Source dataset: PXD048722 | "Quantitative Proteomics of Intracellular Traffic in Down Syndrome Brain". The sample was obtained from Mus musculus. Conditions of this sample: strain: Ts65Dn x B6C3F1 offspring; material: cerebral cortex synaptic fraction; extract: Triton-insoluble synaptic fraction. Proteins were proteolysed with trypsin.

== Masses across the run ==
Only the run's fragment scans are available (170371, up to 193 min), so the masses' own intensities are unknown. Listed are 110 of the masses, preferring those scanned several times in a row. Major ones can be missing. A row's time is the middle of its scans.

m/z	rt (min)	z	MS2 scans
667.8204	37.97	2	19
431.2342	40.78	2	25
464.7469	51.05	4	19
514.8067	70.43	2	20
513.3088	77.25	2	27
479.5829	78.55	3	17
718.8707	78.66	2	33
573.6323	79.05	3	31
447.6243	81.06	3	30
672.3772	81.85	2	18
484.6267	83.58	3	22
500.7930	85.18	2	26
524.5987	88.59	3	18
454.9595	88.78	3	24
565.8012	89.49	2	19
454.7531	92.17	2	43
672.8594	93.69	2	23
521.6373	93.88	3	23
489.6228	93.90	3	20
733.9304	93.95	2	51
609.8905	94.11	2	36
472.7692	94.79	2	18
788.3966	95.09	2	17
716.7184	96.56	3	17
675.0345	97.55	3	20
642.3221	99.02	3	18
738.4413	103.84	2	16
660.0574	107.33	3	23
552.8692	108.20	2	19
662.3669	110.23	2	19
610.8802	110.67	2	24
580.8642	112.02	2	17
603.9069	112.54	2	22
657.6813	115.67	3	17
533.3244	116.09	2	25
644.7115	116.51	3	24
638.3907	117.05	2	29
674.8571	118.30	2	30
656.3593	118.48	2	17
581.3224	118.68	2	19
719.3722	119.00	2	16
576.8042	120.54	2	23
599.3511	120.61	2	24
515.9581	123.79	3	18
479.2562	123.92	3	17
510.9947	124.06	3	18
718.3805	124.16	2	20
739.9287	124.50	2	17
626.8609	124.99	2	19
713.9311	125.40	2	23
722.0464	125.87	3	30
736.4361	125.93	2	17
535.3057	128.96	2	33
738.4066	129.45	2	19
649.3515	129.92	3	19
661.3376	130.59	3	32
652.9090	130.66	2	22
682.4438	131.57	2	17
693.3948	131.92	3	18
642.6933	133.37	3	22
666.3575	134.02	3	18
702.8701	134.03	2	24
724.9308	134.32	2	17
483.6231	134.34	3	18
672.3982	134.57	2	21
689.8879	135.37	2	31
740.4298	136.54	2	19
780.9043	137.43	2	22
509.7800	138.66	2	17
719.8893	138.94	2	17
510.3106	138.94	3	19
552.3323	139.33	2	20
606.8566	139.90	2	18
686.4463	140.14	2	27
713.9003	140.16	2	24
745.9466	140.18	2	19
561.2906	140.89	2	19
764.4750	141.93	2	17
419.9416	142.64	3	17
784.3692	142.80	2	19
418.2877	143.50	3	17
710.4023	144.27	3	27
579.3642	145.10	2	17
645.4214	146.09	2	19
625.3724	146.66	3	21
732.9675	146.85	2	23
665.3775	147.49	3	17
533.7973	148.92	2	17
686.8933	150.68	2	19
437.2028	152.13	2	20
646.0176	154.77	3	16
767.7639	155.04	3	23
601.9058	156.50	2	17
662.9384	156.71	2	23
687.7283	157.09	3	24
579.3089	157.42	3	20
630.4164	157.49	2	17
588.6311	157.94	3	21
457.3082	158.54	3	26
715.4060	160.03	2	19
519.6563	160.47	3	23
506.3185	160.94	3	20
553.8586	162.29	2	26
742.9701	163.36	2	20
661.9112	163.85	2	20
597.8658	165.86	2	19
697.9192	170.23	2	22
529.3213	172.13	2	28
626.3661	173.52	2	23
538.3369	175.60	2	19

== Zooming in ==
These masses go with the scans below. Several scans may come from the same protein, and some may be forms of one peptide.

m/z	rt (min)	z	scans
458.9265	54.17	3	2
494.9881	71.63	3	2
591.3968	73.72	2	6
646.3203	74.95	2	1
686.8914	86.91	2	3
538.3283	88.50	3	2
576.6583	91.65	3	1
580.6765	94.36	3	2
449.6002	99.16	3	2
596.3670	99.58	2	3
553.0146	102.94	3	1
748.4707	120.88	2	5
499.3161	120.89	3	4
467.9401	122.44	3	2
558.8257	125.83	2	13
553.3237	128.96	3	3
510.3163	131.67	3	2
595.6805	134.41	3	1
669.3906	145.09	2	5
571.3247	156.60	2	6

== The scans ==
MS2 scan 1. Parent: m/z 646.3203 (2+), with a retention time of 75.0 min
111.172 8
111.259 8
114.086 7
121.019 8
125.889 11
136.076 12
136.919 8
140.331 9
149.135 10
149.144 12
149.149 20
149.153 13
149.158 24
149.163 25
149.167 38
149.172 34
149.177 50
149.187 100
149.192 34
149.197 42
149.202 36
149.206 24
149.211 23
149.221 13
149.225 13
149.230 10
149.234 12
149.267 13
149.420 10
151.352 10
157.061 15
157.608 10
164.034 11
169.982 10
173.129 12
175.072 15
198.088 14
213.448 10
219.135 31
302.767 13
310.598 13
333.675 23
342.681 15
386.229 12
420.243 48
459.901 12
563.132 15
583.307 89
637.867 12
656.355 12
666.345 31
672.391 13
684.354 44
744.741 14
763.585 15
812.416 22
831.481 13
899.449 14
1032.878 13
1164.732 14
Matches: {"(tmtpro)-DYTQSSSSL": 0.98}
Labelled peaks:
583.307  b2
420.243  b1
684.354  b3
219.135  y2
666.345  b3-H2O
812.416  b4
899.449  b5
656.355  a3
136.076  imm. Y

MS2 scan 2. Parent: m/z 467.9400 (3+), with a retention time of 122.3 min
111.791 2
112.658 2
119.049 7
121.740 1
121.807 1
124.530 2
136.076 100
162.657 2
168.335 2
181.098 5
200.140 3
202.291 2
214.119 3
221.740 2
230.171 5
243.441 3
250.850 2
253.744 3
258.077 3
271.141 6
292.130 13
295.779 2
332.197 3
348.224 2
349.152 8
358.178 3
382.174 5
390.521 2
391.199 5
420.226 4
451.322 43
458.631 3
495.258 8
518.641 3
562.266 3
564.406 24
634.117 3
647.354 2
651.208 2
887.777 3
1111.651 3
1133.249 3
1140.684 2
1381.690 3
Matches: {"YQGVNLYIK(tmtpro)": 0.98}
Labelled peaks:
136.076  imm. Y
451.322  y1
564.406  y2
292.130  b2
349.152  b3
271.141  internal-GVN
391.199  internal-NLY
562.266  b5
214.119  internal-VN

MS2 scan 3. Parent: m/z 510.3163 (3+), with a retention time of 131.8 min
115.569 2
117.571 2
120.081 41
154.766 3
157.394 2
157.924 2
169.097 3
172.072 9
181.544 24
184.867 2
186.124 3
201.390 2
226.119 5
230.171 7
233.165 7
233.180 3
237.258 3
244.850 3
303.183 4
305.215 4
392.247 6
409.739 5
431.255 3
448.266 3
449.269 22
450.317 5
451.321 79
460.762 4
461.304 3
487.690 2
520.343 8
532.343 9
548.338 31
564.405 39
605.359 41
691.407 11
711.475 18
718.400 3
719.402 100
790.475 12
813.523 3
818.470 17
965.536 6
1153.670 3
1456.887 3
Matches: {"(tmtpro)-SGVGNVFIK(tmtpro)": 0.99}
Labelled peaks:
719.402  b5
451.321  y1
605.359  b4
120.081  imm. F
564.405  y2
548.338  b3
449.269  b2
711.475  y3
818.470  b6
790.475  a6
691.407  a5
172.072  internal-GN
520.343  a3
392.247  b1
965.536  b7
305.215  intact tag
431.255  b2-H2O

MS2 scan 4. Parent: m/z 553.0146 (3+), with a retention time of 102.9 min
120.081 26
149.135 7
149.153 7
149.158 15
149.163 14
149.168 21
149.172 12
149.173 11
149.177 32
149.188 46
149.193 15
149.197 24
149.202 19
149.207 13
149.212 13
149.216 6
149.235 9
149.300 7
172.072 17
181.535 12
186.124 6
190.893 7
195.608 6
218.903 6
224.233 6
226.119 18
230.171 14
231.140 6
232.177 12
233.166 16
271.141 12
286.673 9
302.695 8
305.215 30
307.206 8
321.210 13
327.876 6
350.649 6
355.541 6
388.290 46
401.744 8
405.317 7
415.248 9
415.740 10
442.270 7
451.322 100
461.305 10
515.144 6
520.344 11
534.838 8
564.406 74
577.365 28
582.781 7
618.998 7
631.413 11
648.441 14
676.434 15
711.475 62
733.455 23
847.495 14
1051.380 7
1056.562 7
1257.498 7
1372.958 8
Relative to scan 3, the neutral mass is about 128.09 Da heavier. Recurring here: scan 3's y1, y2 and y3. Shifted by that mass: that scan's b1 to 520.344 (b2 here), b2 to 577.365 (b3 here), b3 to 676.434 (b4 here), b4 to 733.455 (b5 here), b5 to 847.495 (b6 here).
Matches: {"K(tmtpro)SGVGNVFIK(tmtpro)": 0.98}
Labelled peaks:
451.322  y1
564.406  y2
711.475  y3
305.215  intact tag
577.365  b3
120.081  imm. F
733.455  b5
676.434  b4
648.441  a4
847.495  b6
271.141  internal-VGN
520.344  b2
415.740  b6-NH3++
415.248  b6-H2O++
405.317  a1

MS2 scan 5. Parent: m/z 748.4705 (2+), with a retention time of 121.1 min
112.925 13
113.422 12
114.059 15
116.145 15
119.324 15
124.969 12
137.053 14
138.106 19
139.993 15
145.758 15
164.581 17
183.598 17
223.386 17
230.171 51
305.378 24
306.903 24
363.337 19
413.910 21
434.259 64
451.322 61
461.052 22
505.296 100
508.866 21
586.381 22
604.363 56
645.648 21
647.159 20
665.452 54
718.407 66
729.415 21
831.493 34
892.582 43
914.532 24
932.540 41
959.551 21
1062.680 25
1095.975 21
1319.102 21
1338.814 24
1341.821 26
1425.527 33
Matches: {"(tmtpro)-EAVGGITIK(tmtpro)": 0.99}
Labelled peaks:
505.296  b2
718.407  b5
434.259  b1
451.322  y1
604.363  b3
665.452  y3
892.582  y6
932.540  b7
831.493  b6
1062.680  y8
914.532  b7-H2O

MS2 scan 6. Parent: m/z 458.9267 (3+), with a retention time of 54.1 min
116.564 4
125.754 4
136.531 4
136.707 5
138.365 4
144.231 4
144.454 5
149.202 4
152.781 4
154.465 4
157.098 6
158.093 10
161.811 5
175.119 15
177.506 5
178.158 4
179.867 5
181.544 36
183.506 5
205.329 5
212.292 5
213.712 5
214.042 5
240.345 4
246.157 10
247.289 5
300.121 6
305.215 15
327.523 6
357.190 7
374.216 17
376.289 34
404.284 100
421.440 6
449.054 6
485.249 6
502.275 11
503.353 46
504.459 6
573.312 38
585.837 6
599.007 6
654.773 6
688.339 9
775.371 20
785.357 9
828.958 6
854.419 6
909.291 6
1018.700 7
Matches: {"(tmtpro)-VVPSDAQQAR": 0.99}
Labelled peaks:
404.284  b1
503.353  b2
573.312  y5
376.289  a1
775.371  y7
374.216  y3
175.119  y1
305.215  intact tag
502.275  y4
158.093  y1-NH3
246.157  y2
688.339  y6
357.190  y3-NH3
854.419  y8-H2O
300.121  internal-PSD
485.249  y4-NH3

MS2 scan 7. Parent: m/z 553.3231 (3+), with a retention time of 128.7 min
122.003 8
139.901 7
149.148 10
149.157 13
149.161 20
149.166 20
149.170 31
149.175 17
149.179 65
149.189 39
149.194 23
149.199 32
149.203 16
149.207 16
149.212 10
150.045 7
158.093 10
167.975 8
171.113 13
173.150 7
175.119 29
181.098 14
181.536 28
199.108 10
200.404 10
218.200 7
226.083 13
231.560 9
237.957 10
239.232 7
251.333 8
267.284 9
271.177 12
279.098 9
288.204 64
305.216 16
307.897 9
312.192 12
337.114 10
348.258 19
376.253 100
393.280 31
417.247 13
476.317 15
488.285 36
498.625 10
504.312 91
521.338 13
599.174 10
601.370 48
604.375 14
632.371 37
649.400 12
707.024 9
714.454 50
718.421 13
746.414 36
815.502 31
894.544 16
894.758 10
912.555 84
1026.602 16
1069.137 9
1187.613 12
Matches: {"(tmtpro)-AQQNPTLLAELR": 0.99}
Labelled peaks:
376.253  b1
504.312  b2
912.555  y8
288.204  y2
714.454  y6
601.370  y5
632.371  b3
746.414  b4
488.285  y4
815.502  y7
175.119  y1
348.258  a1
305.216  intact tag
1026.602  y9
894.544  y8-H2O
476.317  a2
181.098  internal-PT-H2O
604.375  a3
417.247  y3
718.421  a4
171.113  internal-PT-CO
312.192  internal-PTL
271.177  y2-NH3
158.093  y1-NH3
199.108  internal-PT

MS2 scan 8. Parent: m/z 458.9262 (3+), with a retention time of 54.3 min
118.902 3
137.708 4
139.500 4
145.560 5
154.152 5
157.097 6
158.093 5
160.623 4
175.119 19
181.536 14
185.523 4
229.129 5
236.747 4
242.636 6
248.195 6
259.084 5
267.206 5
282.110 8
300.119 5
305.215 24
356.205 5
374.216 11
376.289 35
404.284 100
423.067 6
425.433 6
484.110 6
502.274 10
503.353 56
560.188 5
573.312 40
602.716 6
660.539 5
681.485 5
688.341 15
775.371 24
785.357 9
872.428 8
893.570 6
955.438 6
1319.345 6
Same precursor as scan 6 and at about the same time. Recurring here: that scan's b1, b2, y1, y3, y4, y5, y6 and y7.
Matches: {"(tmtpro)-VVPSDAQQAR": 0.99}
Labelled peaks:
404.284  b1
503.353  b2
573.312  y5
376.289  a1
775.371  y7
305.215  intact tag
175.119  y1
688.341  y6
374.216  y3
502.274  y4
872.428  y8
282.110  internal-PSD-H2O
300.119  internal-PSD
356.205  y3-H2O
158.093  y1-NH3
229.129  y2-NH3

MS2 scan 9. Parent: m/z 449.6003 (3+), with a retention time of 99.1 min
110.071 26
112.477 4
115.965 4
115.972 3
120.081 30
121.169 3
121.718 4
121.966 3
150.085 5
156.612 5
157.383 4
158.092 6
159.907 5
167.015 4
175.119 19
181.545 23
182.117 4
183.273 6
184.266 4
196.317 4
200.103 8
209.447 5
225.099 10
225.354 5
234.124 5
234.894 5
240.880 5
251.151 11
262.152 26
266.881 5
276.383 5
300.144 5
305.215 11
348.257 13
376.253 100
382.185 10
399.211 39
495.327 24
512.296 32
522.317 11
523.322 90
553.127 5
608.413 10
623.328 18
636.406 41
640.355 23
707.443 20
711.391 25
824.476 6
Matches: {"(tmtpro)-AFLAQIHSR": 0.99}
Labelled peaks:
376.253  b1
523.322  b2
636.406  b3
399.211  y3
512.296  y4
120.081  imm. F
262.152  y2
110.071  imm. H
711.391  y6
495.327  a2
640.355  y5
707.443  b4
175.119  y1
623.328  y5-NH3
348.257  a1
305.215  intact tag
251.151  internal-IH
382.185  y3-NH3
608.413  a3
225.099  internal-HS
200.103  internal-AQ
158.092  y1-NH3
824.476  y7

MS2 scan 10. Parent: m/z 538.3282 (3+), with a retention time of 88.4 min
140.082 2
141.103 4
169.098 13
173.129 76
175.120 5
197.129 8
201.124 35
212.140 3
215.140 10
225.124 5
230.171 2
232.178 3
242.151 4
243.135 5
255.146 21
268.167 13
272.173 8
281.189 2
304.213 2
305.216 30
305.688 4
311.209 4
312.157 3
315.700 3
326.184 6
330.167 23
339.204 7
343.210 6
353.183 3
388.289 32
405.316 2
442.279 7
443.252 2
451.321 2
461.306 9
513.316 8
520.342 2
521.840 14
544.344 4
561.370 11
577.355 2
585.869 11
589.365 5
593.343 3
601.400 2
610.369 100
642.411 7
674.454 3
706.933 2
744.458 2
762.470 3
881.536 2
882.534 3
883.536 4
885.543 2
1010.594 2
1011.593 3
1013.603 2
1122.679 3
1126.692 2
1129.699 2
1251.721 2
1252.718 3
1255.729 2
Matches: {"SLEIQK(tmtpro)PAVAPR": 0.99}
Labelled peaks:
610.369  y6
173.129  a2
201.124  b2
305.216  intact tag
330.167  b3
255.146  y2-NH3
521.840  y7++
268.167  internal-PAV
169.098  internal-PA
561.370  internal-QK(tmtpro)
585.869  y8++
215.140  internal-LE-CO
513.316  y5
272.173  y2
442.279  y4
339.204  internal-PAVA
642.411  y9++
343.210  y3
326.184  y3-NH3
243.135  internal-LE
175.120  y1
225.124  internal-LE-H2O
141.103  internal-PA-CO
242.151  internal-IQ
305.688  y6++
593.343  y6-NH3
674.454  internal-IQK(tmtpro)
312.157  b3-H2O
577.355  b8-H2O++
706.933  y10++
443.252  b4
601.400  internal-K(tmtpro)PA

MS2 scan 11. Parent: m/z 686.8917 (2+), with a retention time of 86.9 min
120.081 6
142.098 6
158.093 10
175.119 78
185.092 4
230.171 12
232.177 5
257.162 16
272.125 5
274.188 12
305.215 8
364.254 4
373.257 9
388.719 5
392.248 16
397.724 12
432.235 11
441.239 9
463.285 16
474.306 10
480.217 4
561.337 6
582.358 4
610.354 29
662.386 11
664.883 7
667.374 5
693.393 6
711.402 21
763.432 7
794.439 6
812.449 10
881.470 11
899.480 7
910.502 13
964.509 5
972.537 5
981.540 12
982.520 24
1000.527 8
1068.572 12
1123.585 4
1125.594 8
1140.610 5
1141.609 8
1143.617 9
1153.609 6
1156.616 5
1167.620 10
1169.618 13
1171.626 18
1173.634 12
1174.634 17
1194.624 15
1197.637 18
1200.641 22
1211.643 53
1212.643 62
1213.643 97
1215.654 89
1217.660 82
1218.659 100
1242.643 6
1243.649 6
Matches: {"(tmtpro)-SAFTTSTVVR": 0.99}
Labelled peaks:
175.119  y1
610.354  b3
982.520  b7-H2O
711.402  b4
463.285  b2
257.162  y2-NH3
392.248  b1
910.502  y8
274.188  y2
981.540  y9
662.386  y6
881.470  b6-H2O
158.093  y1-NH3
474.306  y4
812.449  b5
373.257  y3
305.215  intact tag
1000.527  b7
899.480  b6
763.432  y7
693.393  b4-H2O
561.337  y5
120.081  imm. F
794.439  b5-H2O
972.537  a7
964.509  y9-NH3
364.254  a1
582.358  a3

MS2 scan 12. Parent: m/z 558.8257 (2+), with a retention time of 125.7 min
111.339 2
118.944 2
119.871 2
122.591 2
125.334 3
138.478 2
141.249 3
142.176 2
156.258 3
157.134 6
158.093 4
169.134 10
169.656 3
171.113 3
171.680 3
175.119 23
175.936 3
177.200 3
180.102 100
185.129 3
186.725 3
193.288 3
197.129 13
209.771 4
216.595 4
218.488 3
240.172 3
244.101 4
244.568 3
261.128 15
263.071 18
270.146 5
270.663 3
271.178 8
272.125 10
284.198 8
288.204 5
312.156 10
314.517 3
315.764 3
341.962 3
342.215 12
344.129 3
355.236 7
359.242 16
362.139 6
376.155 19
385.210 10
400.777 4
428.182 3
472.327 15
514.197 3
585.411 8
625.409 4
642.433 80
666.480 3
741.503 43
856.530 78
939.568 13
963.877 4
Matches: {"(ac)-M(ox)ATIGALLLR": 0.60}
Labelled peaks:
642.433  y6
175.119  y1
271.178  y2-NH3
585.411  y5
355.236  internal-IGAL
362.139  b3
288.204  y2
158.093  y1-NH3
625.409  y6-NH3
344.129  b3-H2O

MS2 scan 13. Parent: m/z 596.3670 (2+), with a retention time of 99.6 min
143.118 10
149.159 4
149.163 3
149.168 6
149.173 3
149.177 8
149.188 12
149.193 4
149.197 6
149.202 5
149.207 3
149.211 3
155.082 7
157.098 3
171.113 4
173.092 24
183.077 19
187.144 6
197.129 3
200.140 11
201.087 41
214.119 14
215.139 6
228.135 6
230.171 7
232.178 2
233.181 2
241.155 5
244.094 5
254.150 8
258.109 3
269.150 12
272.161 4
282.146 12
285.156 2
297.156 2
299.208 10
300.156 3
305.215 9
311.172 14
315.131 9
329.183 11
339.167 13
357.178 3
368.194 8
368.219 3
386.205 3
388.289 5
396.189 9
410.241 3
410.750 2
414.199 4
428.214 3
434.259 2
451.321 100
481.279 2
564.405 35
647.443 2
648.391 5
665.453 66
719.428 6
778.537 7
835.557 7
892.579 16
Against scan 5, this peptide measures about 304.21 Da lighter. Recurring here: scan 5's y1, y3 and y6. Shifted by that mass: scan 5's b2 to 201.087, b3 to 300.156, b5 to 414.199.
Matches: {"EAVGGITIK(tmtpro)": 0.99}
Labelled peaks:
451.321  y1
665.453  y3
201.087  b2
564.405  y2
173.092  a2
183.077  b2-H2O
892.579  y6
214.119  internal-VGG
339.167  b4-H2O
282.146  b3-H2O
329.183  a4
143.118  internal-AV-CO
396.189  b5-H2O
305.215  intact tag
835.557  y5
778.537  y4
215.139  internal-IT
228.135  internal-AVG
187.144  internal-IT-CO
414.199  b5
272.161  a3
171.113  internal-AV
386.205  a5
357.178  b4
300.156  b3
157.098  internal-VG
197.129  internal-IT-H2O
647.443  y3-H2O
285.156  internal-AVGG

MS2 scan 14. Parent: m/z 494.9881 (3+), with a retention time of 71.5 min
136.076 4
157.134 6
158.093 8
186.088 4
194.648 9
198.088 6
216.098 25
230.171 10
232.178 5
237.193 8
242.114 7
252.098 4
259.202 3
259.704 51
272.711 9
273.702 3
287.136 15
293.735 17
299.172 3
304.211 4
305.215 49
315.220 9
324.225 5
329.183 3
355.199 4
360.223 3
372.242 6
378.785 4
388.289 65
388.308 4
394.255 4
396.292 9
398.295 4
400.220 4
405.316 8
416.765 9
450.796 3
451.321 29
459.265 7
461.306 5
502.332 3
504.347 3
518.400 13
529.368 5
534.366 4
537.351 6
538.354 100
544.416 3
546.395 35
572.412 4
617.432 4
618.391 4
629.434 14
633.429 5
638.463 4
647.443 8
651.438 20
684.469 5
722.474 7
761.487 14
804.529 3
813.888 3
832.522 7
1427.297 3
Matches: {"K(tmtpro)LTNALSK(tmtpro)": 0.85}
Labelled peaks:
538.354  y2
305.215  intact tag
546.395  b2
451.321  y1
216.098  internal-TN
651.438  y3
287.136  internal-TNA
629.434  b3-H2O
761.487  b4
518.400  a2
315.220  b3-H2O++
416.765  b5++
158.093  internal-NA-CO
647.443  b3
405.316  a1
832.522  b5
722.474  y4
198.088  internal-TN-H2O
372.242  b4-H2O++
633.429  y3-H2O
324.225  b3++
529.368  b2-NH3
186.088  internal-NA
400.220  internal-LTNA
329.183  internal-LTN
273.702  b2++
299.172  internal-NAL
804.529  a5

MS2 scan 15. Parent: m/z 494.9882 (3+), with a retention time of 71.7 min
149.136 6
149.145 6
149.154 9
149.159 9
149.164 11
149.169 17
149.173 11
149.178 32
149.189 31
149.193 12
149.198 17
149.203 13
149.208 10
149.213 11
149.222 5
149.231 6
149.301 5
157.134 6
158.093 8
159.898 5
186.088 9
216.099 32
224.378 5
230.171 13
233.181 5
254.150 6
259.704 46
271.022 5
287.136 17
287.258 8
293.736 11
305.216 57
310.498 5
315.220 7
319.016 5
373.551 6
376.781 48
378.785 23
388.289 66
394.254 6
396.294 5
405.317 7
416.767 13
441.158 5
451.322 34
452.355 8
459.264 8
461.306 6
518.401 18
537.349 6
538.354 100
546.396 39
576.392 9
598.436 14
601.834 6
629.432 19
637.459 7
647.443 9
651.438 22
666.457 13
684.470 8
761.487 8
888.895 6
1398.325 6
The same precursor as scan 14 and at about the same time. The peaks in common include that scan's b2, b3, b4, b5++, y1, y2 and y3.
Matches: {"K(tmtpro)LTNALSK(tmtpro)": 0.90}
Labelled peaks:
538.354  y2
305.216  intact tag
546.396  b2
451.322  y1
651.438  y3
629.432  b3-H2O
518.401  a2
287.136  internal-TNA
416.767  b5++
647.443  b3
761.487  b4
405.317  a1
315.220  b3-H2O++

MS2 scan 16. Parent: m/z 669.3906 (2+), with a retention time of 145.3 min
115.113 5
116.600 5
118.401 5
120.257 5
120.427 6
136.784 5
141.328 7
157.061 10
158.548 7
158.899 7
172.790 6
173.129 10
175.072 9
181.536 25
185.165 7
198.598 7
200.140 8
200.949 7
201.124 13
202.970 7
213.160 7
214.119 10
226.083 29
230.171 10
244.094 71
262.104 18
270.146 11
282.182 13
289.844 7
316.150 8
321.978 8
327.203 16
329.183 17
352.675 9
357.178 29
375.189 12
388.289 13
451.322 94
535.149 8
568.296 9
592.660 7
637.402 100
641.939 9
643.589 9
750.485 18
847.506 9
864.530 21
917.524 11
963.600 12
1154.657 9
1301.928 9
Matches: {"SSSLVNLWK(tmtpro)": 0.99}
Labelled peaks:
637.402  y2
451.322  y1
244.094  b3-H2O
357.178  b4-H2O
864.530  y4
262.104  b3
750.485  y3
327.203  internal-LVN
201.124  internal-SL
963.600  y5
375.189  b4
157.061  b2-H2O
214.119  internal-VN
173.129  internal-SL-CO
175.072  b2
847.506  y4-NH3
213.160  internal-LV
185.165  internal-LV-CO

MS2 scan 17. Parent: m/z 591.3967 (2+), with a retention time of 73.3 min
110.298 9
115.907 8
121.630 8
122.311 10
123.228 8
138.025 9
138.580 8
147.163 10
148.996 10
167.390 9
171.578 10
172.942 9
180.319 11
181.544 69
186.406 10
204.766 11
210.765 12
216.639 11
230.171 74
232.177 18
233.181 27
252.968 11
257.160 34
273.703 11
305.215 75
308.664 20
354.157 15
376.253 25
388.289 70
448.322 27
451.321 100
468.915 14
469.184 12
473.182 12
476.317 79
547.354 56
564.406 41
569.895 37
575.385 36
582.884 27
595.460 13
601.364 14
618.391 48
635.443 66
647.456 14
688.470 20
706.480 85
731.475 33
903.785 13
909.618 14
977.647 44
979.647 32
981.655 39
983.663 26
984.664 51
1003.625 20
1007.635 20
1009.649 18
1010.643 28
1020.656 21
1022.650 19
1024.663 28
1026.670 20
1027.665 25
Matches: none found

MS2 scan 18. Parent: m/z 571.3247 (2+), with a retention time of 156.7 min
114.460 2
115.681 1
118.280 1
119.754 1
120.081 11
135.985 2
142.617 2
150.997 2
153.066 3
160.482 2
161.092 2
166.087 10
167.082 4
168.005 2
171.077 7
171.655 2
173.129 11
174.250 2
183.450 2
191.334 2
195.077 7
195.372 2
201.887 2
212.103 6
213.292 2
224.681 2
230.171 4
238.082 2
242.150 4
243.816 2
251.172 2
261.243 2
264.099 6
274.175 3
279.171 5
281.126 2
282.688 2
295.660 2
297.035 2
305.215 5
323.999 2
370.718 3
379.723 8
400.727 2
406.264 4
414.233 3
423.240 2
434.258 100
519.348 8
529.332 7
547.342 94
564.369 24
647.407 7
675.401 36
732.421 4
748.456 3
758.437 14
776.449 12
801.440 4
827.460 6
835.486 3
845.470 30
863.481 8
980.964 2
Matches: {"(tmtpro)-ELQTSIF": 0.99}
Labelled peaks:
434.258  b1
547.342  b2
675.401  b3
845.470  b5-H2O
758.437  b4-H2O
776.449  b4
120.081  imm. F
166.087  y1
863.481  b5
519.348  a2
647.407  a3
529.332  b2-H2O
279.171  y2
305.215  intact tag
242.150  internal-LQ
406.264  a1
835.486  a5
748.456  a4

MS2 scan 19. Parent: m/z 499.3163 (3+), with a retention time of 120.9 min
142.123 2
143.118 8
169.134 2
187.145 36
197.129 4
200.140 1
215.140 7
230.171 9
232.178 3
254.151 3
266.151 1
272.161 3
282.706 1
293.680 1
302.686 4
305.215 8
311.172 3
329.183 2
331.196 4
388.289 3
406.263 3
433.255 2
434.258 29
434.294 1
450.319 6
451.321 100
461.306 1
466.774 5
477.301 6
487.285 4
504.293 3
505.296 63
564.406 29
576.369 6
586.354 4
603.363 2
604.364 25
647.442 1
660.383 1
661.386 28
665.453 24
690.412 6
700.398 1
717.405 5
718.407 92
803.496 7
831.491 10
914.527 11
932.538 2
Same neutral mass as scan 5, at another charge and at about the same time. Recurring here: that scan's b1, b2, b3, b5, b6, b7, y1 and y3.
Matches: {"(tmtpro)-EAVGGITIK(tmtpro)": 0.99}
Labelled peaks:
451.321  y1
718.407  b5
505.296  b2
187.145  internal-IT-CO
564.406  y2
434.258  b1
661.386  b4
604.364  b3
665.453  y3
914.527  b7-H2O
831.491  b6
305.215  intact tag
215.140  internal-IT
803.496  a6
576.369  a3
477.301  a2
690.412  a5
586.354  b3-H2O
487.285  b2-H2O
197.129  internal-IT-H2O
272.161  internal-GIT
254.151  internal-GIT-H2O
406.263  a1
932.538  b7
329.183  internal-GGIT
434.294  y1-NH3
700.398  b5-H2O
282.706  y2++
647.442  y3-H2O

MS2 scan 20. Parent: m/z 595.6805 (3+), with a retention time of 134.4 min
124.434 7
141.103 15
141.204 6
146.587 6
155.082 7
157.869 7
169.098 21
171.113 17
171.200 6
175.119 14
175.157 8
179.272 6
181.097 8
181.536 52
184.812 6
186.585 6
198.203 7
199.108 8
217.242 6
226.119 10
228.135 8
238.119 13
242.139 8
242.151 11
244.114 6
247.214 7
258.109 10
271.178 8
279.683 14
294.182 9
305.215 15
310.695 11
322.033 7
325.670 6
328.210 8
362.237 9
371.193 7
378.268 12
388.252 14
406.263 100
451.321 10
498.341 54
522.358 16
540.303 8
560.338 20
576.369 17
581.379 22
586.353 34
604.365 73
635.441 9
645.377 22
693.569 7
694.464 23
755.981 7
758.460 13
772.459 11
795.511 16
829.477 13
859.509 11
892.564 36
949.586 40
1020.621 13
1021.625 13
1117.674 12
Matches: {"(tmtpro)-TPTPAGPTIM(ox)PLIR": 0.99}
Labelled peaks:
406.263  b1
604.365  b3
498.341  y4
949.586  y9-CH4SO
892.564  y8-CH4SO
586.353  b3-H2O
694.464  y6-CH4SO
581.379  y5-CH4SO
645.377  y5
576.369  a3
795.511  y7-CH4SO
305.215  intact tag
175.119  y1
758.460  y6
1021.625  y10-CH4SO M+1
829.477  b6
1020.621  y10-CH4SO
1117.674  y11-CH4SO
378.268  a1
859.509  y7
772.459  b5
226.119  internal-PAG
271.178  y2-NH3

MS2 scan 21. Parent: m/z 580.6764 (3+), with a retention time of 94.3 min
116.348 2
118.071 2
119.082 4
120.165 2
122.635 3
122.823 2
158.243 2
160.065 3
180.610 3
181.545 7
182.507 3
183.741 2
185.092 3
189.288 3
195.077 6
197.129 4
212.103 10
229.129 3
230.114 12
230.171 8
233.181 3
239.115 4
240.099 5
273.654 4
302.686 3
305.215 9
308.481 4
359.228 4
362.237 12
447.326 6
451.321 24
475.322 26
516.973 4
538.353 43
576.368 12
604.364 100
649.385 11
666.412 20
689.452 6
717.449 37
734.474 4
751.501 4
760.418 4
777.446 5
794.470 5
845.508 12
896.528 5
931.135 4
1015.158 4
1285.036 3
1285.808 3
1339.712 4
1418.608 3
Matches: {"(tmtpro)-GLELQTQQSK(tmtpro)": 0.99}
Labelled peaks:
604.364  b3
538.353  y2
717.449  b4
475.322  b2
451.321  y1
666.412  y3
845.508  b5
230.114  internal-QT
576.368  a3
362.237  b1
649.385  y3-NH3
212.103  internal-QT-H2O
305.215  intact tag
447.326  a2
689.452  a4
794.470  y4
777.446  y4-NH3

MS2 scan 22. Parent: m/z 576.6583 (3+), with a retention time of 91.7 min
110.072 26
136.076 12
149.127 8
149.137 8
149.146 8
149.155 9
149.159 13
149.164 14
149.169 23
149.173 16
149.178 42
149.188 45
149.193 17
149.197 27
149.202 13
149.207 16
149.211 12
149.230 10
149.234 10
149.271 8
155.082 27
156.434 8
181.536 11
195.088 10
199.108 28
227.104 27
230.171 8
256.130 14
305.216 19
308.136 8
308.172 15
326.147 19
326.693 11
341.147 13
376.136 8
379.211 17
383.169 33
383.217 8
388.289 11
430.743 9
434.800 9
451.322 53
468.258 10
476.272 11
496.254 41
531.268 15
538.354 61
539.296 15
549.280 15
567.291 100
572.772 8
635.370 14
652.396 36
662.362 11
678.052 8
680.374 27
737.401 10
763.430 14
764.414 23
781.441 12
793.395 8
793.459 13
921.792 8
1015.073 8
Matches: {"STHGLAILGPENSK(tmtpro)": 0.99}
Labelled peaks:
567.291  b6
538.354  y2
451.322  y1
496.254  b5
652.396  y3
383.169  b4
199.108  internal-PE-CO
227.104  internal-PE
680.374  b7
155.082  internal-GP
110.072  imm. H
764.414  y4-NH3
305.216  intact tag
326.147  b3
379.211  internal-HGLA
549.280  b6-H2O
308.172  internal-HGL
539.296  a6
763.430  y4-H2O
635.370  y3-NH3
341.147  internal-PEN
793.459  b8
781.441  y4
662.362  b7-H2O
195.088  internal-HG
468.258  y6++
430.743  y5-H2O++
308.136  b3-H2O

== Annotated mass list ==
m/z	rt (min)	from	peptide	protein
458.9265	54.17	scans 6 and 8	(tmtpro)-VVPSDAQQAR	Grm5
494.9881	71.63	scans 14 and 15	K(tmtpro)LTNALSK(tmtpro)	Dtna
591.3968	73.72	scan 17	no label	-
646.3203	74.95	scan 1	(tmtpro)-DYTQSSSSL	Grm5
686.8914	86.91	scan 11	(tmtpro)-SAFTTSTVVR	Grm5
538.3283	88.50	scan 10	SLEIQK(tmtpro)PAVAPR	Prrc2a
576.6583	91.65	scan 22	STHGLAILGPENSK(tmtpro)	Pitrm1
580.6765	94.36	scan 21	(tmtpro)-GLELQTQQSK(tmtpro)	Pitrm1
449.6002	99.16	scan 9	(tmtpro)-AFLAQIHSR	Dtna
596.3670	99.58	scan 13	EAVGGITIK(tmtpro)	Grm5
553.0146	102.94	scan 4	K(tmtpro)SGVGNVFIK(tmtpro)	Pabpc4
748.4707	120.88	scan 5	(tmtpro)-EAVGGITIK(tmtpro)	Grm5
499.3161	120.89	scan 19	(tmtpro)-EAVGGITIK(tmtpro)	Grm5
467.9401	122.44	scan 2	YQGVNLYIK(tmtpro)	Pabpc4
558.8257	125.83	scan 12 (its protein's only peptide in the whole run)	(ac)-M(ox)ATIGALLLR (uncertain)	H2-Ea, if the peptide is right (rests on one peptide)
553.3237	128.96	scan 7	(tmtpro)-AQQNPTLLAELR	Dtna
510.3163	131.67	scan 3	(tmtpro)-SGVGNVFIK(tmtpro)	Pabpc4
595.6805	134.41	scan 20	(tmtpro)-TPTPAGPTIM(ox)PLIR	Qki
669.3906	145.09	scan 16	SSSLVNLWK(tmtpro)	Grm5
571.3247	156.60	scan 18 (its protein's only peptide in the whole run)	(tmtpro)-ELQTSIF	Emc3 (rests on one peptide)

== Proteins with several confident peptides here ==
- Scans 1, 5, 6, 8, 11, 13, 16 and 19: 5 peptides of Metabotropic glutamate receptor 5 (Grm5, Q3UVX5). These scans cover residues 190-199, 319-327, 834-843, 858-866 and 1195-1203 of its 1203 residues.
- Scans 2, 3 and 4: 3 peptides of Polyadenylate-binding protein (Pabpc4, Q6PHQ9). These scans cover residues 95-104 and 291-299 of its 660 residues.
- Scans 7, 9, 14 and 15: 3 peptides of Dystrobrevin alpha (Dtna, Q9D2N4). These scans cover residues 298-305, 505-516 and 672-680 of its 746 residues.
- Scans 21 and 22: 2 peptides of Presequence protease, mitochondrial (Pitrm1, Q8K411). These scans cover residues 541-550 and 1013-1026 of its 1036 residues.